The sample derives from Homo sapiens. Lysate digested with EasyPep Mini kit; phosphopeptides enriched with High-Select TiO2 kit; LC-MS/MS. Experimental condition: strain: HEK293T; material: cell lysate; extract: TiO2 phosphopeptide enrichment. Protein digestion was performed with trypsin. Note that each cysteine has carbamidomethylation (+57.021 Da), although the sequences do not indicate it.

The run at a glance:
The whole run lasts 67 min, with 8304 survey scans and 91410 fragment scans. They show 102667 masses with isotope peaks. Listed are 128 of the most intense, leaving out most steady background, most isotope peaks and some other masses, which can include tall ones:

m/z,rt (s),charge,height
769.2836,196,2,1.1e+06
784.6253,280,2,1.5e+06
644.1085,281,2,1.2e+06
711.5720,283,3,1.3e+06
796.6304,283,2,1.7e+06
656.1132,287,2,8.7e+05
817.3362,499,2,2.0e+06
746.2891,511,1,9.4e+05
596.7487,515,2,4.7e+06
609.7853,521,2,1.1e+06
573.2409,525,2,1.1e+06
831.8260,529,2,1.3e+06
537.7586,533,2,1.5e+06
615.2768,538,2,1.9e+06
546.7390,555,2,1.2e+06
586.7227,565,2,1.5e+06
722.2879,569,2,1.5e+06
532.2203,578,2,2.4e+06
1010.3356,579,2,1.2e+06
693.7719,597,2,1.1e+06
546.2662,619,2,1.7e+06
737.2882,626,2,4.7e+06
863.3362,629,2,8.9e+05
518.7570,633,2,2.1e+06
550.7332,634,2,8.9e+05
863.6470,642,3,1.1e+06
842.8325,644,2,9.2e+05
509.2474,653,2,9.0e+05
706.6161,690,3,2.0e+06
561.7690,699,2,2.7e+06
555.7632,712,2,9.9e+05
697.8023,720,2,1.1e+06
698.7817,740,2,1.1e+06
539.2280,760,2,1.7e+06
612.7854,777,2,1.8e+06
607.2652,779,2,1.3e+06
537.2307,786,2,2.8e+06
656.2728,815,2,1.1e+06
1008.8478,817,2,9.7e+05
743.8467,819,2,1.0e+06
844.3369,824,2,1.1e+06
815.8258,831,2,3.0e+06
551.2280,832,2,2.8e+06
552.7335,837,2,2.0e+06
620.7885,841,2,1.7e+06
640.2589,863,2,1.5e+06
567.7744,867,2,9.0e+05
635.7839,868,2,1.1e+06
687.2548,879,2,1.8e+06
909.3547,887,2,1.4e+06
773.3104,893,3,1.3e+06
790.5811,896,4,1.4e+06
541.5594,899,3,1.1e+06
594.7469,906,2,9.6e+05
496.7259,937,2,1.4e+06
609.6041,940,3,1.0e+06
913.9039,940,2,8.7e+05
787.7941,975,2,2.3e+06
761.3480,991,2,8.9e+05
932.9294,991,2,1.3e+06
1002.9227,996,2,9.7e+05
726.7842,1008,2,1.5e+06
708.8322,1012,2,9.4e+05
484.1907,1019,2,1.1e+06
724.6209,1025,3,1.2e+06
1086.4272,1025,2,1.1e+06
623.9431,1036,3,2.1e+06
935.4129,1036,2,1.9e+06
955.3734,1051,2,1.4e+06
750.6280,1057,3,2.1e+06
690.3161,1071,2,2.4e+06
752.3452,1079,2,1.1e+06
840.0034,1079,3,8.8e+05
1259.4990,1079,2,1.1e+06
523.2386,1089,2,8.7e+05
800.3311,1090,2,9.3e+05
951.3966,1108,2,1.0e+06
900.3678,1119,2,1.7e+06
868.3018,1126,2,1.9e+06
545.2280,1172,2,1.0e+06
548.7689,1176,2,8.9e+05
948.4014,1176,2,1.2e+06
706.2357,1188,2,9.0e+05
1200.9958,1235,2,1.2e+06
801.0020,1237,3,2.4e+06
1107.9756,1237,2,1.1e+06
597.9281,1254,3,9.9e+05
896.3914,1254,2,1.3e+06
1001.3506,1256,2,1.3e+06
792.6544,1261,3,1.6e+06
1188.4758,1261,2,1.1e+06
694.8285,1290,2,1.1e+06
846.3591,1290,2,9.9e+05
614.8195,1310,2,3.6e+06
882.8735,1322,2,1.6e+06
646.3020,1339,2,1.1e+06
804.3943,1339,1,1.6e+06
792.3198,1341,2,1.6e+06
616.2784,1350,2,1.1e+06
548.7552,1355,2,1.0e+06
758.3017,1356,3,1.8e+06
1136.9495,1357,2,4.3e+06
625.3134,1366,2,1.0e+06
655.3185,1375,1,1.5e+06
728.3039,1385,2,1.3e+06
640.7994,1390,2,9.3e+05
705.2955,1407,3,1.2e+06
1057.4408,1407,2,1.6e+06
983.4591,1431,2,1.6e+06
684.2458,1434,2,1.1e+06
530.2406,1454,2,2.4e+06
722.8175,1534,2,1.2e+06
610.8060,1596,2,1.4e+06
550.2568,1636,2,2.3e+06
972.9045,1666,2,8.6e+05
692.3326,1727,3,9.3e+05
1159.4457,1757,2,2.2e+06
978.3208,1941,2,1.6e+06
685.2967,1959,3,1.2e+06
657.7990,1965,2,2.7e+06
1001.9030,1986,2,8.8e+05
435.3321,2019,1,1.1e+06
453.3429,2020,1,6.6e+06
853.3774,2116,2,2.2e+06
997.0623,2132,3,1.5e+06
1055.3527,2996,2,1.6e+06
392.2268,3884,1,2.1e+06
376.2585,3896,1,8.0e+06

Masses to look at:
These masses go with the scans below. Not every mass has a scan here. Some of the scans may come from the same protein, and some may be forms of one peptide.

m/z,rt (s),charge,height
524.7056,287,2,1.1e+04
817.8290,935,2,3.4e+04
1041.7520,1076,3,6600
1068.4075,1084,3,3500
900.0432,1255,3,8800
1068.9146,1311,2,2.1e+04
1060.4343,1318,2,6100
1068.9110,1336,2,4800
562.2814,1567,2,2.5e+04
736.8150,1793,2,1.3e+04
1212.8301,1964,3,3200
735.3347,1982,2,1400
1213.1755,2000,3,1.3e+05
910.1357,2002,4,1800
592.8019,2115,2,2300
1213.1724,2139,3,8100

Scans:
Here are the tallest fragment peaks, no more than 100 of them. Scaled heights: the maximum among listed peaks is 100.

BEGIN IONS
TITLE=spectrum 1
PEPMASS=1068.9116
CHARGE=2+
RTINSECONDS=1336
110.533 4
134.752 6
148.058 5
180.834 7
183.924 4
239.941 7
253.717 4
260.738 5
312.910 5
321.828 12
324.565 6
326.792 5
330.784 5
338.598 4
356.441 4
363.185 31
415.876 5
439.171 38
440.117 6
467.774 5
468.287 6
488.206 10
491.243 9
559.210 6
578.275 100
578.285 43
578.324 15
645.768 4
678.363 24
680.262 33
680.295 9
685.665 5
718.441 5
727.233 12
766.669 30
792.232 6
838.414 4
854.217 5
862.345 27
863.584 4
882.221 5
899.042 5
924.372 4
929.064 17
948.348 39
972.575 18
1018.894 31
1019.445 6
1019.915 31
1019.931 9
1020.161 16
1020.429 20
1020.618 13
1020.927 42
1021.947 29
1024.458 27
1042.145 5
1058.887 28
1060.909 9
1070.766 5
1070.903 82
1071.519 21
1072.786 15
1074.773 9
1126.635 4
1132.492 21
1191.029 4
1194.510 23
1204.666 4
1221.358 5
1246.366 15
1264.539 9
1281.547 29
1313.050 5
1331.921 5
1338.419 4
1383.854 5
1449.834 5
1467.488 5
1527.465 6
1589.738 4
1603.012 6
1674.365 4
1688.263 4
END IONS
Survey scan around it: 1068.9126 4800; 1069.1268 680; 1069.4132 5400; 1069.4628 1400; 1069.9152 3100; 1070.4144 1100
Possible peptides:
* MLAES[+79.9663]DESGDEESVSQTDK 90%
From: Oxysterol-binding protein 1 (OSBP, P22059)
Assigned peaks: 363.185 y3, 491.243 y4, 578.275 y5, 727.233 b6, 862.345 y16-H3PO4²⁺, 1019.915 prec-H3PO4²⁺, 1194.510 y11, 1281.547 y12

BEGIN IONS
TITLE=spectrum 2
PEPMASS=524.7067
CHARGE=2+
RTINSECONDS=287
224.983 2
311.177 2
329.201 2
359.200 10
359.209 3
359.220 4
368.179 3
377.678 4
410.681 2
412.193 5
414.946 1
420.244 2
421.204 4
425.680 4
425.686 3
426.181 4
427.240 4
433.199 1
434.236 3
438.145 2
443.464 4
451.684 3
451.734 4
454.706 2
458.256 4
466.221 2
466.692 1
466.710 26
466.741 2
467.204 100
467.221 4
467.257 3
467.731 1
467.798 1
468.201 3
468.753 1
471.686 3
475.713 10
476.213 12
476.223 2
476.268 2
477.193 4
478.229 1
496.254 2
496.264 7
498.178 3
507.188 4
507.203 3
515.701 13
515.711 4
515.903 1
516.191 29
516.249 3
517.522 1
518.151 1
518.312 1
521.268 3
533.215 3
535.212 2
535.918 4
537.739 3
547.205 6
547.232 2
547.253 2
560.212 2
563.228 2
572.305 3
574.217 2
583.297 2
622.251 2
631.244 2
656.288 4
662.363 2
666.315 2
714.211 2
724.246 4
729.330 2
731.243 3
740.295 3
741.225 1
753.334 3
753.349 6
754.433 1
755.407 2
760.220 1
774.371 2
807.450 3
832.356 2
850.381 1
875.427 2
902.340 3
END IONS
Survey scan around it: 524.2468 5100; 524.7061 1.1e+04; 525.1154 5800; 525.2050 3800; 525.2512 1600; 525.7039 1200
Possible peptides:
* QS[+79.9663]PCHSPR 98%
From: Nuclear factor of activated T-cells, cytoplasmic 3 (NFATC3, Q12968)
Assigned peaks: 359.200 y3, 475.713 prec-H3PO4²⁺, 476.213 prec-H3PO4²⁺ 13C, 496.264 y4, 515.701 prec-H2O²⁺, 516.191 prec-NH3²⁺, 656.288 y5, 753.349 y6, 760.220 b6-NH3, 902.340 y7-H2O

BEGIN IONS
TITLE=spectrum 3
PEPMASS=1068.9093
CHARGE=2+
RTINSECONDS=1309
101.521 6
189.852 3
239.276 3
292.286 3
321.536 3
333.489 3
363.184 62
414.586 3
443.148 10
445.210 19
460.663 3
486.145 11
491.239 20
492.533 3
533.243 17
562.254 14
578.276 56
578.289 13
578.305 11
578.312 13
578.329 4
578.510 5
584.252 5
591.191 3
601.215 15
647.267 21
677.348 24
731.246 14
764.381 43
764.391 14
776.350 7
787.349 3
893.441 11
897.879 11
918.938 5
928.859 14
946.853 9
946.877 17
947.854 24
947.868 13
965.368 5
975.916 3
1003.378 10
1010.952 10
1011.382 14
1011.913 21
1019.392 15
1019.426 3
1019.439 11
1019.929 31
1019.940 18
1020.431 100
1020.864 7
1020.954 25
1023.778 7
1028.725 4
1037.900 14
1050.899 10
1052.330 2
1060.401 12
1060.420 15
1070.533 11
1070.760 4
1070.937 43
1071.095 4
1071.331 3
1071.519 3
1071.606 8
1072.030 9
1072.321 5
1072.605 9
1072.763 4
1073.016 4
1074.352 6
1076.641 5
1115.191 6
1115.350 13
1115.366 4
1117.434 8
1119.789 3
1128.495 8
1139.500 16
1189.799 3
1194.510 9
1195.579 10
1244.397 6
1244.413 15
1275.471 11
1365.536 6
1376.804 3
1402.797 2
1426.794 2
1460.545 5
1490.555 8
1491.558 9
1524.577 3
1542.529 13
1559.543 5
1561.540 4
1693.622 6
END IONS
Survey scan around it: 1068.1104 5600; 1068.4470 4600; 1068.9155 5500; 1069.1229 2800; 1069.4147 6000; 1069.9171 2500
The same precursor as scan 1 and at about the same time. A modification may sit on another residue here, which would move the fragments between the two sites. The peaks in common include that scan's y3, y4, y5 and y11.
Possible peptides:
* MLAESDES[+79.9663]GDEESVSQTDK 98%
From: Oxysterol-binding protein 1 (OSBP, P22059)
Assigned peaks: 363.184 y3, 445.210 b4, 491.239 y4, 578.276 y5, 647.267 b6, 677.348 y6, 764.381 y7, 897.879 y17-H3PO4²⁺, 946.853 y17²⁺, 1003.378 y18²⁺, 1019.929 prec-H3PO4²⁺, 1060.401 prec-NH3²⁺, 1115.366 b10, 1194.510 y11, 1244.397 b11, 1275.471 b12-H3PO4, 1490.555 y13, 1491.558 y13 13C, 1559.543 b14

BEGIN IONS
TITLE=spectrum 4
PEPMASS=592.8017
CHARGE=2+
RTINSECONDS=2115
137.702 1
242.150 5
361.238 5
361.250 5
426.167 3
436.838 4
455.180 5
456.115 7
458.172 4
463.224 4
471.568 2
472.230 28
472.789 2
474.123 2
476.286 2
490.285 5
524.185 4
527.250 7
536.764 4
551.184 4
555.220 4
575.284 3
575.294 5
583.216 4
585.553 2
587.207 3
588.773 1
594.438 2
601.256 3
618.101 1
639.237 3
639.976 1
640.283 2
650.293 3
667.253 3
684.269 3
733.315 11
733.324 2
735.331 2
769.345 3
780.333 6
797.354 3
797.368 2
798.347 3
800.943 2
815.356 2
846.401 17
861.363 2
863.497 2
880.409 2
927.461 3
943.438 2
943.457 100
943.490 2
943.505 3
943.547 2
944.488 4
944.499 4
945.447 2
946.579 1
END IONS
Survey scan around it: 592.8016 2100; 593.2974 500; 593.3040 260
Possible peptides:
* LQPLY[+79.9663]ETLK 99%
From: Dystonin (DST, Q03001)
Assigned peaks: 242.150 b2, 361.250 y3, 463.224 y7-H2O²⁺, 472.230 y7²⁺, 490.285 y4, 527.250 y8-H2O²⁺, 583.216 int. PLY[+79.9663]E, 587.207 int. LY[+79.9663]ET, 733.315 y5, 846.401 y6, 943.457 y7

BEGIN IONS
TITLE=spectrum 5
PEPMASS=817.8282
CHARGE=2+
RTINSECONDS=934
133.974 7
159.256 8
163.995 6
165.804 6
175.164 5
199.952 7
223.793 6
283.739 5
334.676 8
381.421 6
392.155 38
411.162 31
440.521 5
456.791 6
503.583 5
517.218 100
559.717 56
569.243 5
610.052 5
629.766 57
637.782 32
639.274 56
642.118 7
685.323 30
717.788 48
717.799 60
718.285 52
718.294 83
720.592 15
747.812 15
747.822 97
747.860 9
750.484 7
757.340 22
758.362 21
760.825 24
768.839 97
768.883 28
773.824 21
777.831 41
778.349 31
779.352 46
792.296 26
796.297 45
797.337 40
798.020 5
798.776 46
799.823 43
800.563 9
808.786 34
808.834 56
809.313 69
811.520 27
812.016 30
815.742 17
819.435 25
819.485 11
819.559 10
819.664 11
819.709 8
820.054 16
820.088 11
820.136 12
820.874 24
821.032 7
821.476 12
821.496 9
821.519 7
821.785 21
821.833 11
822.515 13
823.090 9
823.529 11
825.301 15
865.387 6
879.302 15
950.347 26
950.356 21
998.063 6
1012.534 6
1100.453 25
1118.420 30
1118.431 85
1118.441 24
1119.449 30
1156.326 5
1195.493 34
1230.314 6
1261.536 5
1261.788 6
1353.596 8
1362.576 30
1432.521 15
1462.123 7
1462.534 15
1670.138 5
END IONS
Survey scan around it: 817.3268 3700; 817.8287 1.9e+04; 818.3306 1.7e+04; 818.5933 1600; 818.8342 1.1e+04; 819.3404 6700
Possible peptides:
* AECRPAASENY[+79.9663]MR 90%
From: General transcription factor IIF subunit 2 (GTF2F2, P13984)
Assigned peaks: 517.218 b4, 559.717 y9²⁺, 637.782 y10²⁺, 717.788 y11²⁺, 718.285 y11²⁺ 13C, 768.839 prec-H3PO4²⁺, 808.834 prec-H2O²⁺, 809.313 prec-NH3²⁺, 879.302 y6, 950.347 y7, 1118.431 y9

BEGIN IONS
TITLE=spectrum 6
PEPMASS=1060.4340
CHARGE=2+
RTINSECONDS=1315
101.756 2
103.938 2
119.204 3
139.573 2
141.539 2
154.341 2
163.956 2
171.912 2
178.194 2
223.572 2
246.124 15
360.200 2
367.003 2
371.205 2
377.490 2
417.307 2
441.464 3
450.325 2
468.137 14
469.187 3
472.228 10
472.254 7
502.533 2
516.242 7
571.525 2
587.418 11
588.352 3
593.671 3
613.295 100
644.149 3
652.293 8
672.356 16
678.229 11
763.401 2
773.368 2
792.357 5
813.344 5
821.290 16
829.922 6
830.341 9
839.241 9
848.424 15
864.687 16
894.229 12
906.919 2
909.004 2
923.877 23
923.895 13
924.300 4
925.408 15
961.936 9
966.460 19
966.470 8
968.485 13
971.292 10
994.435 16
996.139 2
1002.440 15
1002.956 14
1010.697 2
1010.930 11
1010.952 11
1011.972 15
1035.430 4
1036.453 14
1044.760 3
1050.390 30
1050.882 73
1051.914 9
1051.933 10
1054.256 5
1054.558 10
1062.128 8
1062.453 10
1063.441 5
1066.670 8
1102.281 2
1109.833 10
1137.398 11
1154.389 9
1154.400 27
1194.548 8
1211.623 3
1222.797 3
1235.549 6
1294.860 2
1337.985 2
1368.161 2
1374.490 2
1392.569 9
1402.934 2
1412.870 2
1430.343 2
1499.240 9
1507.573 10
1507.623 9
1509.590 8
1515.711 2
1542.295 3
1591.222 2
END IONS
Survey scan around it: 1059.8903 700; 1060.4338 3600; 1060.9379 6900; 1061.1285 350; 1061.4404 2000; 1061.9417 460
Possible peptides:
* CLPTSDSS[+79.9663]PEPQQPPEDR 55%
* CLPTSDS[+79.9663]SPEPQQPPEDR 25%
* CLPTS[+79.9663]DSSPEPQQPPEDR 10%
Too few site-determining ions to place the modification firmly.
From: Centrosomal protein of 131 kDa (CEP131, Q9UPN4)
Assigned peaks (top candidate): 246.124 a2, 472.228 b4, 516.242 y4, 613.295 y5, 830.341 b8-H3PO4, 923.877 y16²⁺, 966.460 y8, 1051.914 prec-NH3²⁺, 1154.400 b10, 1507.573 b13

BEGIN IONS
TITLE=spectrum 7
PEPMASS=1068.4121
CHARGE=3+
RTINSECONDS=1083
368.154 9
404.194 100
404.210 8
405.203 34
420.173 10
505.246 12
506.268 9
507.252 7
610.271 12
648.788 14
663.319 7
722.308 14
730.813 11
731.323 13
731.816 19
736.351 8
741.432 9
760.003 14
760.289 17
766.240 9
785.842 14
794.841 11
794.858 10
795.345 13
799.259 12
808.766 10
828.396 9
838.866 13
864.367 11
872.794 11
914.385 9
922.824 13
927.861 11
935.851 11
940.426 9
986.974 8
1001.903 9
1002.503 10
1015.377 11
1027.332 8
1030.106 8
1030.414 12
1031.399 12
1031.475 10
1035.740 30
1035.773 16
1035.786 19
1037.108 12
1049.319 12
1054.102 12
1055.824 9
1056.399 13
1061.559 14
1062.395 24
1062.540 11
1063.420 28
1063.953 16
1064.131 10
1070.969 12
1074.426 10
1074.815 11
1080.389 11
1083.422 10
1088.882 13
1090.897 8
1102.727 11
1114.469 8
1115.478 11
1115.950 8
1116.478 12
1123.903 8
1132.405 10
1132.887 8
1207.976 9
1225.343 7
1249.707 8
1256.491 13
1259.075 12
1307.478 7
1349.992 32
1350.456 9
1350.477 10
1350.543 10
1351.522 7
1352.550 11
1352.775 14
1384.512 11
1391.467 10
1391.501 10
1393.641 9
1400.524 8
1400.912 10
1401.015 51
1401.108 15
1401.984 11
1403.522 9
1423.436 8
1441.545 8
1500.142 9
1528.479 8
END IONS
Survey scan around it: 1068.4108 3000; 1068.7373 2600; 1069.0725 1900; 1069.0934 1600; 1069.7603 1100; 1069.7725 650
Possible peptides:
* HSSNSSSGPVSSSSATQS[+79.9663]SSSDVDS[+79.9663]DATPCK 10%
* HSSNSSSGPVSSSSATQSSSS[+79.9663]DVDS[+79.9663]DATPCK 5%
* HSSNSSSGPVSSSSATQSS[+79.9663]SSDVDS[+79.9663]DATPCK 5%
* HSSNSSSGPVSSSSATQSSS[+79.9663]SDVDS[+79.9663]DATPCK 5%
Too few site-determining ions to place the modification firmly.
From: Isoform 3 of Terminal nucleotidyltransferase 4B (TENT4B, Q8NDF8-3) (or a close relative), if the peptide is right
Assigned peaks (top candidate): 404.194 y3, 505.246 y4, 722.308 b16-NH3²⁺, 730.813 b16²⁺, 785.842 b17-H2O²⁺, 794.841 b17²⁺, 795.345 b17²⁺ 13C, 799.259 y14-H2O²⁺, 922.824 y16²⁺, 940.426 b10, 1035.740 prec-H3PO4³⁺, 1062.395 prec-H2O³⁺, 1080.389 y20-NH3²⁺, 1083.422 y21-H3PO4²⁺, 1088.882 y20²⁺, 1114.469 b12, 1115.478 b12 13C, 1115.950 b23²⁺, 1116.478 b12 13C2, 1123.903 y21-NH3²⁺, 1132.405 y21²⁺, 1207.976 b25-H3PO4²⁺, 1349.992 b27²⁺, 1350.543 y13-H3PO4, 1351.522 b28-H3PO4²⁺, 1391.501 b28-H2O²⁺, 1400.524 b28²⁺

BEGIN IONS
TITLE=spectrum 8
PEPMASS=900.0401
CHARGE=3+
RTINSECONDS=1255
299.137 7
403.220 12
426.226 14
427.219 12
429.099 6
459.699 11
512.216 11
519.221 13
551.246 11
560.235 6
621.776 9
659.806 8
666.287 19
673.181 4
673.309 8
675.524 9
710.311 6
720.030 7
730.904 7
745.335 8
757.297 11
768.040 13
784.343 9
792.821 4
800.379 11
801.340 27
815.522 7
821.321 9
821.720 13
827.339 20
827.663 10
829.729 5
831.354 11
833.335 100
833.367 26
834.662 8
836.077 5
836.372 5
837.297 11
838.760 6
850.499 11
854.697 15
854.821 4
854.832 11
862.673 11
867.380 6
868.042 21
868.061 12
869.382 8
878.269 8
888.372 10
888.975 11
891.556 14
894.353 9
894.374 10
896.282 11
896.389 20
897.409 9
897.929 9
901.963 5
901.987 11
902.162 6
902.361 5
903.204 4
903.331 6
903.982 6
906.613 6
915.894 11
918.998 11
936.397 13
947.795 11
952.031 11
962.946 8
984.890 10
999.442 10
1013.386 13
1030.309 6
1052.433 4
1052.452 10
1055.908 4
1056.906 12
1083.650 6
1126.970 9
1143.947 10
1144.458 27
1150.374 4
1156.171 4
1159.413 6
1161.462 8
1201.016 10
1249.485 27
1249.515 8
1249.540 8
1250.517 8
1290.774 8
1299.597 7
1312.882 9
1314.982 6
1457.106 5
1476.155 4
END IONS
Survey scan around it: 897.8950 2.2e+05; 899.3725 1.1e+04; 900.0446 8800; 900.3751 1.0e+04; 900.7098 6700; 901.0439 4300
Possible peptides:
* SIPNSSSGPYGSQDSVHS[+79.9663]SPEDGGGGR 50%
* SIPNSSSGPYGSQDSVHSS[+79.9663]PEDGGGGR 10%
Too few site-determining ions to place the modification firmly.
From: E3 ubiquitin-protein ligase ZNRF2 (ZNRF2, Q8NHG8), if the peptide is right
Assigned peaks (top candidate): 519.221 y11-H3PO4²⁺, 673.309 b7, 831.354 y9, 854.832 y17²⁺, 867.380 prec-H3PO4³⁺, 894.353 prec-NH3³⁺, 984.890 y19²⁺, 1013.386 y20²⁺, 1056.906 y21²⁺, 1143.947 y23²⁺, 1144.458 y23²⁺ 13C, 1249.485 y25²⁺

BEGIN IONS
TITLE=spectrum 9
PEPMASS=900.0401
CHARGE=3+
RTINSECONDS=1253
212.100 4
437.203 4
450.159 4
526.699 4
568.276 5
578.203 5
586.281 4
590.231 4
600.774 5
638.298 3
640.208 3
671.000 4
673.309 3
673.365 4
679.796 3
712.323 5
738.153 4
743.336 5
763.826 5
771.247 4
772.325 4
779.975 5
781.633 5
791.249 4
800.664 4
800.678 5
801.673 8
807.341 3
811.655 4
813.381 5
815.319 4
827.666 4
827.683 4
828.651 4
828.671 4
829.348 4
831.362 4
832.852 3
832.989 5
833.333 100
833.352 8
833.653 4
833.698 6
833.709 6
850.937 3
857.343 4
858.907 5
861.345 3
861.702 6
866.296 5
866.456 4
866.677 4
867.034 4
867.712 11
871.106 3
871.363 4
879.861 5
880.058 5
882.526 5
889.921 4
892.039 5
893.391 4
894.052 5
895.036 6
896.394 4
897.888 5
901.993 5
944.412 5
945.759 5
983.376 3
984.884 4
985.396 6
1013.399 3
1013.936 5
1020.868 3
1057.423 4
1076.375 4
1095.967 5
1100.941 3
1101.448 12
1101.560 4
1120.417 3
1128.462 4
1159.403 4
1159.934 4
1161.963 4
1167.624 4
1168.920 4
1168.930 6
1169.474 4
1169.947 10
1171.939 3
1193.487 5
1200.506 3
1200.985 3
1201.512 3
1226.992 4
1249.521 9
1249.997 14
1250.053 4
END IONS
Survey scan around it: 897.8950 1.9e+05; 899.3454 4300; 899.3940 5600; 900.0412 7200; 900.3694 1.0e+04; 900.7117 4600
Possible peptides:
* SIPNSSSGPY[+79.9663]GSQDSVHSSPEDGGGGR 20%
* SIPNSSSGPYGSQDS[+79.9663]VHSSPEDGGGGR 15%
* SIPNSSSGPYGSQDSVHS[+79.9663]SPEDGGGGR 15%
* SIPNSSSGPYGSQDSVHSS[+79.9663]PEDGGGGR 5%
Too few site-determining ions to place the modification firmly.
From: E3 ubiquitin-protein ligase ZNRF2 (ZNRF2, Q8NHG8), if the peptide is right
Assigned peaks (top candidate): 568.276 b6-H2O, 586.281 b6, 673.309 b7, 712.323 b8-H2O, 831.362 y9, 833.333 y25³⁺, 894.052 prec-H2O³⁺, 984.884 y19²⁺, 1013.399 y20²⁺, 1200.985 y24²⁺

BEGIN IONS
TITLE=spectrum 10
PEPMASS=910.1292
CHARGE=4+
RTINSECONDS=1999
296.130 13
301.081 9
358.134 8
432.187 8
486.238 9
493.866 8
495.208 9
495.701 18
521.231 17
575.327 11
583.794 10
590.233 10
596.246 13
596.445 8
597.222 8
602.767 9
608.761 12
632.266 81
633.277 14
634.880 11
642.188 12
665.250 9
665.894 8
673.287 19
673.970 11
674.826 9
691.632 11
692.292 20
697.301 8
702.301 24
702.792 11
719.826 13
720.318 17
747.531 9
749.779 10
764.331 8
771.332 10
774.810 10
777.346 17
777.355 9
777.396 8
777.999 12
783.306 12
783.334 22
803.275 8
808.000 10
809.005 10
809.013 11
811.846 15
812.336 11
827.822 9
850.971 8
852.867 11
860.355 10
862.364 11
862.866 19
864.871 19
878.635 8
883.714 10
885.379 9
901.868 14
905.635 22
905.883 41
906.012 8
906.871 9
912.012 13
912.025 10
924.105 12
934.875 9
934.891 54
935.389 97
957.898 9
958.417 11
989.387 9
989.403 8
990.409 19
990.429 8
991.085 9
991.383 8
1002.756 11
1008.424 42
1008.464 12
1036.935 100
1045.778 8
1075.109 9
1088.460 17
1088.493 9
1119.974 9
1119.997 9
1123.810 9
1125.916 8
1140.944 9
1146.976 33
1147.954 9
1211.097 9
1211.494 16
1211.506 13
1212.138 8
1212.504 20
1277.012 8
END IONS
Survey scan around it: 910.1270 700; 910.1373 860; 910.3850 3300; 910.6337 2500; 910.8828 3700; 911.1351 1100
Possible peptides:
* QGSGSSQPMEVQEGYGFGSGDDPY[+79.9663]SSAEPHVSGVK 90%
From: Transcription intermediary factor 1-beta (TRIM28, Q13263)
Assigned peaks: 632.266 b7, 691.632 y20³⁺, 808.000 y23³⁺, 860.355 b9, 862.866 y16²⁺, 883.714 y25³⁺, 905.635 prec-H2O⁴⁺, 905.883 prec-NH3⁴⁺, 934.891 y18²⁺, 935.389 y18²⁺ 13C, 989.403 b10, 1002.756 y28³⁺, 1008.424 y19²⁺, 1036.935 y20²⁺, 1088.460 b11, 1146.976 y22²⁺, 1211.494 y23²⁺

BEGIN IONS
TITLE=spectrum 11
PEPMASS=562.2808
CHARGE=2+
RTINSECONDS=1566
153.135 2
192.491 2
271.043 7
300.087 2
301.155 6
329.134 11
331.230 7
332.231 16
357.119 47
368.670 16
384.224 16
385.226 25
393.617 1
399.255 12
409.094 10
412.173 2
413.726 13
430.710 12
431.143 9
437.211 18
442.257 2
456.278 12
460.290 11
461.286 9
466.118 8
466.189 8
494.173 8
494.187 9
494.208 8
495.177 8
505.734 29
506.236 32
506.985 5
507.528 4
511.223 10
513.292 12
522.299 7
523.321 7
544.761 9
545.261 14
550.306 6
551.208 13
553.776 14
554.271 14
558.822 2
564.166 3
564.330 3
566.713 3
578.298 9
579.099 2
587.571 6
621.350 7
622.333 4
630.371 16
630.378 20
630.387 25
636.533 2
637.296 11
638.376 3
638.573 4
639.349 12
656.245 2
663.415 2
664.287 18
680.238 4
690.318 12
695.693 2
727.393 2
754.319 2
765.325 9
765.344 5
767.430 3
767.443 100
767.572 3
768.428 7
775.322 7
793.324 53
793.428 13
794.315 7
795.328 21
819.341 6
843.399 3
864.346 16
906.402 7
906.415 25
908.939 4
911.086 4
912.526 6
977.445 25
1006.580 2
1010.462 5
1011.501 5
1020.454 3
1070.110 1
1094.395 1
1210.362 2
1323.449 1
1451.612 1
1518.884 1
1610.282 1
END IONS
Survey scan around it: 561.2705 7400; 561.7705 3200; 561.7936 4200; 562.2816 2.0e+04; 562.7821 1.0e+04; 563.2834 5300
Possible peptides:
* LY[+79.9663]HGLELAK 99%
From: Cell division control protein 45 homolog (CDC45, O75419)
Assigned peaks: 331.230 y3, 357.119 b2, 384.224 y7²⁺, 437.211 int. HGLE, 466.189 a3, 494.173 b3, 505.734 y8²⁺, 506.236 y8²⁺ 13C, 513.292 prec-H3PO4²⁺, 551.208 b4, 553.776 prec-NH3²⁺, 630.378 y6, 664.287 b5, 765.325 a6, 767.443 y7, 775.322 b6-H2O, 793.324 b6, 906.415 b7, 977.445 b8, 1010.462 y8

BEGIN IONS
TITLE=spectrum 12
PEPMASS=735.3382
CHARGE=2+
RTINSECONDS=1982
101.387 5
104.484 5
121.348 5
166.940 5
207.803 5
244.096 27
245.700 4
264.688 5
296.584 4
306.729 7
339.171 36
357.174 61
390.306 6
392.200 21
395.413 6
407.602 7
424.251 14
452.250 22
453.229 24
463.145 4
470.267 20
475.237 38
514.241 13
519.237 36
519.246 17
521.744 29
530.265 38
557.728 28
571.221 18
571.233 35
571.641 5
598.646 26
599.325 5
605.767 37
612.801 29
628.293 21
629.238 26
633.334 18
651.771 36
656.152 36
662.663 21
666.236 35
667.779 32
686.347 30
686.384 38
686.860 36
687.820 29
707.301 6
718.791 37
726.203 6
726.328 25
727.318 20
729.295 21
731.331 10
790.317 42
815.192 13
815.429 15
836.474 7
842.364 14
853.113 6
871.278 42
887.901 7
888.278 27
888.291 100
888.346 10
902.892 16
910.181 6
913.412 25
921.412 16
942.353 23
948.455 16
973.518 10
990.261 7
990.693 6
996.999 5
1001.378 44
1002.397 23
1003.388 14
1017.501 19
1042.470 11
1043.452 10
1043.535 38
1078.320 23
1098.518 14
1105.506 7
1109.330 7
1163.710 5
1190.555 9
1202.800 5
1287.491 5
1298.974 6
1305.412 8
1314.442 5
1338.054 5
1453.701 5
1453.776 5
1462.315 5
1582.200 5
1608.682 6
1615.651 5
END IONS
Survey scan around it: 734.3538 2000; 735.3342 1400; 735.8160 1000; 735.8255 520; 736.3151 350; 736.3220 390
Possible peptides:
* NDVVEALTGSAAS[+79.9663]R 60%
* NDVVEALTGS[+79.9663]AASR 25%
Too few site-determining ions to place the modification firmly.
From: Centriole and centriolar satellite protein OFD1 (OFD1, O75665)
Assigned peaks (top candidate): 530.265 y6-H3PO4, 571.221 y5, 628.293 b6, 686.347 prec-H3PO4²⁺, 726.328 prec-H2O²⁺, 729.295 y7, 815.429 y9-H3PO4, 842.364 y8, 913.412 y9, 1042.470 y10, 1043.535 y11-H3PO4

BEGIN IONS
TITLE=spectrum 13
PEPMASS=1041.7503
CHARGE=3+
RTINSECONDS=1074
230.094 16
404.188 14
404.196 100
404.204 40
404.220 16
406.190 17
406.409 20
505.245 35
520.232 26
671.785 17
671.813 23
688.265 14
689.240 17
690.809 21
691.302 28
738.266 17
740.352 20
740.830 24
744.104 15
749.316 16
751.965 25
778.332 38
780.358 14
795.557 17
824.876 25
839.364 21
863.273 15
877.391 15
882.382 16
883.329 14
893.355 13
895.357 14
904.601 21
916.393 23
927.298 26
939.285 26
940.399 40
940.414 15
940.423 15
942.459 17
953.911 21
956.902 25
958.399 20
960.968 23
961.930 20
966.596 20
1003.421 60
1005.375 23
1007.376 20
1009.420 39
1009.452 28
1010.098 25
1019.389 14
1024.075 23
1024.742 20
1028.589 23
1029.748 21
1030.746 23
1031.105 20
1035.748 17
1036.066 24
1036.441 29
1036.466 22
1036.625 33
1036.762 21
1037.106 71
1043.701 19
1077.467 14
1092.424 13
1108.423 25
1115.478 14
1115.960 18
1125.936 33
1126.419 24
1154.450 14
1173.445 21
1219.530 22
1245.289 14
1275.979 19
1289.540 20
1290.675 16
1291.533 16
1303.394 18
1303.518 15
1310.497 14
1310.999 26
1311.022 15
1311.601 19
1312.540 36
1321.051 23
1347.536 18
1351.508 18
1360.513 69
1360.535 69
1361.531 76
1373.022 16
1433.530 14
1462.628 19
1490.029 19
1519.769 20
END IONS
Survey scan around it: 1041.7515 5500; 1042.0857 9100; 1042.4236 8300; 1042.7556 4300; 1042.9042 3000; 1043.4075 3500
Possible peptides:
* HSSNSSSGPVSSSSATQS[+79.9663]SSSDVDSDATPCK 15%
* HSSNSSSGPVSSSSATQSS[+79.9663]SSDVDSDATPCK 15%
* HSSNSSSGPVS[+79.9663]SSSATQSSSSDVDSDATPCK 10%
* HSSNSSSGPVSSSSATQSSS[+79.9663]SDVDSDATPCK 10%
Too few site-determining ions to place the modification firmly.
From: Isoform 3 of Terminal nucleotidyltransferase 4B (TENT4B, Q8NDF8-3) (or a close relative), if the peptide is right
Assigned peaks (top candidate): 404.196 y3, 505.245 y4, 671.785 b15-NH3²⁺, 691.302 y6, 778.332 y7, 893.355 y8, 916.393 b20-H3PO4²⁺, 940.414 b10, 1005.375 y19²⁺, 1009.420 b11-H2O, 1035.748 prec-H2O³⁺, 1036.066 prec-NH3³⁺, 1092.424 y21²⁺, 1115.960 b23²⁺, 1173.445 b24²⁺, 1351.508 y13-NH3, 1360.535 b28²⁺

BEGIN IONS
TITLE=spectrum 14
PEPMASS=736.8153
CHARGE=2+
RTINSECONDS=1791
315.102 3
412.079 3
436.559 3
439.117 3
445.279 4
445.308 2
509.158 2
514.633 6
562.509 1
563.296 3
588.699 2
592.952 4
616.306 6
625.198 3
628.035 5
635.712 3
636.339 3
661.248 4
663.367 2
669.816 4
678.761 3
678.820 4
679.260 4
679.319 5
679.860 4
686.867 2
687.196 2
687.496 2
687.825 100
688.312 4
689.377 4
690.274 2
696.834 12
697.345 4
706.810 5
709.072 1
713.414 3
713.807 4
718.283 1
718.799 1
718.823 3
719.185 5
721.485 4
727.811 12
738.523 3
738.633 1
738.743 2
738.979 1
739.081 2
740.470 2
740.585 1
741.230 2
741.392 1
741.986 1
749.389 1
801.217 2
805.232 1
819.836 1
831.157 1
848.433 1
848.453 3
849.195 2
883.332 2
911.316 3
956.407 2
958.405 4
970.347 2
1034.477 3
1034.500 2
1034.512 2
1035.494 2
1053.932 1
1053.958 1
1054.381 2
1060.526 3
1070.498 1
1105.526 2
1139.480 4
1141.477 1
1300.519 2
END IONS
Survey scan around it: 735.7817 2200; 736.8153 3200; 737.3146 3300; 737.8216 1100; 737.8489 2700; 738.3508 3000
Possible peptides:
* EAAS[+79.9663]S[+79.9663]PAGEPLRK 60%
From: NAD-dependent protein deacetylase sirtuin-1 (SIRT1, Q96EB6), if the peptide is right
Assigned peaks: 439.117 b4, 687.825 prec-H3PO4²⁺, 727.811 prec-H2O²⁺, 1034.500 y9

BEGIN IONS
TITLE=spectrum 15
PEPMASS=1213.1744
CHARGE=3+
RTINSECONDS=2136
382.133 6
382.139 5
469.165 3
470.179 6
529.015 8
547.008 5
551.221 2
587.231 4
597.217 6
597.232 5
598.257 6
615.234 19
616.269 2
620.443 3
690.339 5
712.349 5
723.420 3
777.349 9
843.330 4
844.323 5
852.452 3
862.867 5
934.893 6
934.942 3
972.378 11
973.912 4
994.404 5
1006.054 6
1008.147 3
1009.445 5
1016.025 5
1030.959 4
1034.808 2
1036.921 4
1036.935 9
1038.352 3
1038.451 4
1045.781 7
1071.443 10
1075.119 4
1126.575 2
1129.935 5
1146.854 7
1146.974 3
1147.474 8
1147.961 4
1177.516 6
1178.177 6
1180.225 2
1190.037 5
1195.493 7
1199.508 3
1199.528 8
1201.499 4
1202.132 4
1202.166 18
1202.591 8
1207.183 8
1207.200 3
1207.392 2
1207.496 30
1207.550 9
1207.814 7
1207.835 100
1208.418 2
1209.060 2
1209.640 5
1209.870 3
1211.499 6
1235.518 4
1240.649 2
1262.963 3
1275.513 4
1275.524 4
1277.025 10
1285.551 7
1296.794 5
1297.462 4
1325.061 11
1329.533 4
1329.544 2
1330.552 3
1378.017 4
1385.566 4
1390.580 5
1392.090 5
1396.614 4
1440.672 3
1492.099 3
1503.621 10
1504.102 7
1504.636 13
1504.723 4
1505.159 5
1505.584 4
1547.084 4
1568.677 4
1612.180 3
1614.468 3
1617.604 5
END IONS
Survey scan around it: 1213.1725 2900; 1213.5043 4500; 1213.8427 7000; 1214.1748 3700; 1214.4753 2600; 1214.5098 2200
Same neutral mass as scan 10, at another charge, but 2 min later. Recurring here: that scan's y16²⁺, y18²⁺, y20²⁺, y22²⁺ and y23²⁺.
Possible peptides:
* QGSGSSQPMEVQEGYGFGSGDDPY[+79.9663]SSAEPHVSGVK 55%
* QGSGSSQPMEVQEGYGFGSGDDPYSS[+79.9663]AEPHVSGVK 20%
* QGSGSSQPMEVQEGYGFGSGDDPYS[+79.9663]SAEPHVSGVK 15%
Too few site-determining ions to place the modification firmly.
From: Transcription intermediary factor 1-beta (TRIM28, Q13263)
Assigned peaks (top candidate): 615.234 b7-NH3, 723.420 y7, 843.330 b9-NH3, 852.452 y8, 862.867 y16²⁺, 934.893 y18²⁺, 972.378 b10-NH3, 1036.935 y20²⁺, 1071.443 b11-NH3, 1146.974 y22²⁺, 1199.508 b12-NH3, 1207.183 prec-H2O³⁺, 1207.496 prec-NH3³⁺, 1207.835 prec-NH3³⁺ 13C, 1211.499 y23²⁺, 1275.524 y24²⁺, 1325.061 y25²⁺, 1385.566 b14-NH3, 1503.621 y28²⁺

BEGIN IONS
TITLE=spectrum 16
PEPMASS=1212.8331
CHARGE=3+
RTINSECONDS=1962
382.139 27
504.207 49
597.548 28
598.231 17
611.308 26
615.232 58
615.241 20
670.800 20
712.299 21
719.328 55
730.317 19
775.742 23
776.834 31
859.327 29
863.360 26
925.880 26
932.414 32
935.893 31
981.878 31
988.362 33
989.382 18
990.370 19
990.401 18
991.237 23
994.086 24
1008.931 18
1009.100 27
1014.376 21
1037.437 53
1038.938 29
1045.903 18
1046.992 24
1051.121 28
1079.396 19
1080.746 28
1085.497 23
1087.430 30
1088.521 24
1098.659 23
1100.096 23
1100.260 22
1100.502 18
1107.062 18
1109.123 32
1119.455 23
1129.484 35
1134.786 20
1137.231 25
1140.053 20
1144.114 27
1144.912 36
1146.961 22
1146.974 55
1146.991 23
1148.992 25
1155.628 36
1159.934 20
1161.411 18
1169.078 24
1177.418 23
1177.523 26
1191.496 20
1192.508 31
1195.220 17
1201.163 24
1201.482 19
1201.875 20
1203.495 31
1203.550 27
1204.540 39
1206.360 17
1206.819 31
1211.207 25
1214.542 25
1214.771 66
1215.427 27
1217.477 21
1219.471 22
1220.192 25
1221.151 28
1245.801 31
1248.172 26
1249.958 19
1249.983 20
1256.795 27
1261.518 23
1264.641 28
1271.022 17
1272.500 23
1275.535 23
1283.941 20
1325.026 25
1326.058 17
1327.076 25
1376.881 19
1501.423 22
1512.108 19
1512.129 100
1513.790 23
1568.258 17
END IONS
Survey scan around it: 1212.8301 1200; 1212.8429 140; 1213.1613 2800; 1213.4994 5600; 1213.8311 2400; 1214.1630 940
Against scan 10, the neutral mass is about 1.01 Da lighter. The peaks in common include that scan's y22²⁺. Shifted by that mass: that scan's b9 to 859.327, b11 to 1087.430.
Possible peptides:
* [-17.0265]-QGSGSSQPM[+15.9949]EVQEGYGFGSGDDPY[+79.9663]SSAEPHVSGVK 60%
* [-17.0265]-QGSGSSQPM[+15.9949]EVQEGYGFGSGDDPYSSAEPHVS[+79.9663]GVK 10%
* [-17.0265]-QGSGSSQPM[+15.9949]EVQEGYGFGSGDDPYSS[+79.9663]AEPHVSGVK 10%
* [-17.0265]-QGSGSSQPM[+15.9949]EVQEGYGFGSGDDPYS[+79.9663]SAEPHVSGVK 5%
Too few site-determining ions to place the modification firmly.
From: Transcription intermediary factor 1-beta (TRIM28, Q13263)
Assigned peaks (top candidate): 382.139 b5-H2O, 615.241 b7, 670.800 y12²⁺, 712.299 b8, 719.328 y13²⁺, 776.834 y14²⁺, 859.327 b9, 925.880 y18-H2O²⁺, 988.362 b10, 1087.430 b11, 1146.974 y22²⁺, 1191.496 prec-CH4SO³⁺, 1206.819 prec-H2O³⁺, 1275.535 y24²⁺

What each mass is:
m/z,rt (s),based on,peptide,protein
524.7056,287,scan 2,QS[+79.9663]PCHSPR,NFATC3
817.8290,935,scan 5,AECRPAASENY[+79.9663]MR,GTF2F2
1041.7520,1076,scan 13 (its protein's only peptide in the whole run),HSSNSSSGPVSSSSATQS[+79.9663]SSSDVDSDATPCK (only a guess),"TENT4B (or a close relative), if the peptide is right (rests on one peptide)"
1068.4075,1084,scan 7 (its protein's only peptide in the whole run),HSSNSSSGPVSSSSATQS[+79.9663]SSSDVDS[+79.9663]DATPCK (only a guess),"TENT4B (or a close relative), if the peptide is right (rests on one peptide)"
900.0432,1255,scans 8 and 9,SIPNSSSGPYGSQDSVHS[+79.9663]SPEDGGGGR (uncertain),"ZNRF2, if the peptide is right"
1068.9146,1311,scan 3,MLAESDES[+79.9663]GDEESVSQTDK,OSBP
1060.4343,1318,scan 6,CLPTSDSS[+79.9663]PEPQQPPEDR (site uncertain),CEP131
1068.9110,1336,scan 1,MLAES[+79.9663]DESGDEESVSQTDK,OSBP
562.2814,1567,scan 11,LY[+79.9663]HGLELAK,CDC45
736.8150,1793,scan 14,EAAS[+79.9663]S[+79.9663]PAGEPLRK (uncertain),"SIRT1, if the peptide is right"
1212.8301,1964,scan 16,[-17.0265]-QGSGSSQPM[+15.9949]EVQEGYGFGSGDDPY[+79.9663]SSAEPHVSGVK (site uncertain),TRIM28
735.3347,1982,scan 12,NDVVEALTGSAAS[+79.9663]R (site uncertain),OFD1
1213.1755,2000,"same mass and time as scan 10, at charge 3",QGSGSSQPMEVQEGYGFGSGDDPY[+79.9663]SSAEPHVSGVK,TRIM28
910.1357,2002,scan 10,QGSGSSQPMEVQEGYGFGSGDDPY[+79.9663]SSAEPHVSGVK,TRIM28
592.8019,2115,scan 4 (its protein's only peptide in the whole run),LQPLY[+79.9663]ETLK,DST (rests on one peptide)
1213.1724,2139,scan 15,QGSGSSQPMEVQEGYGFGSGDDPY[+79.9663]SSAEPHVSGVK (site uncertain),TRIM28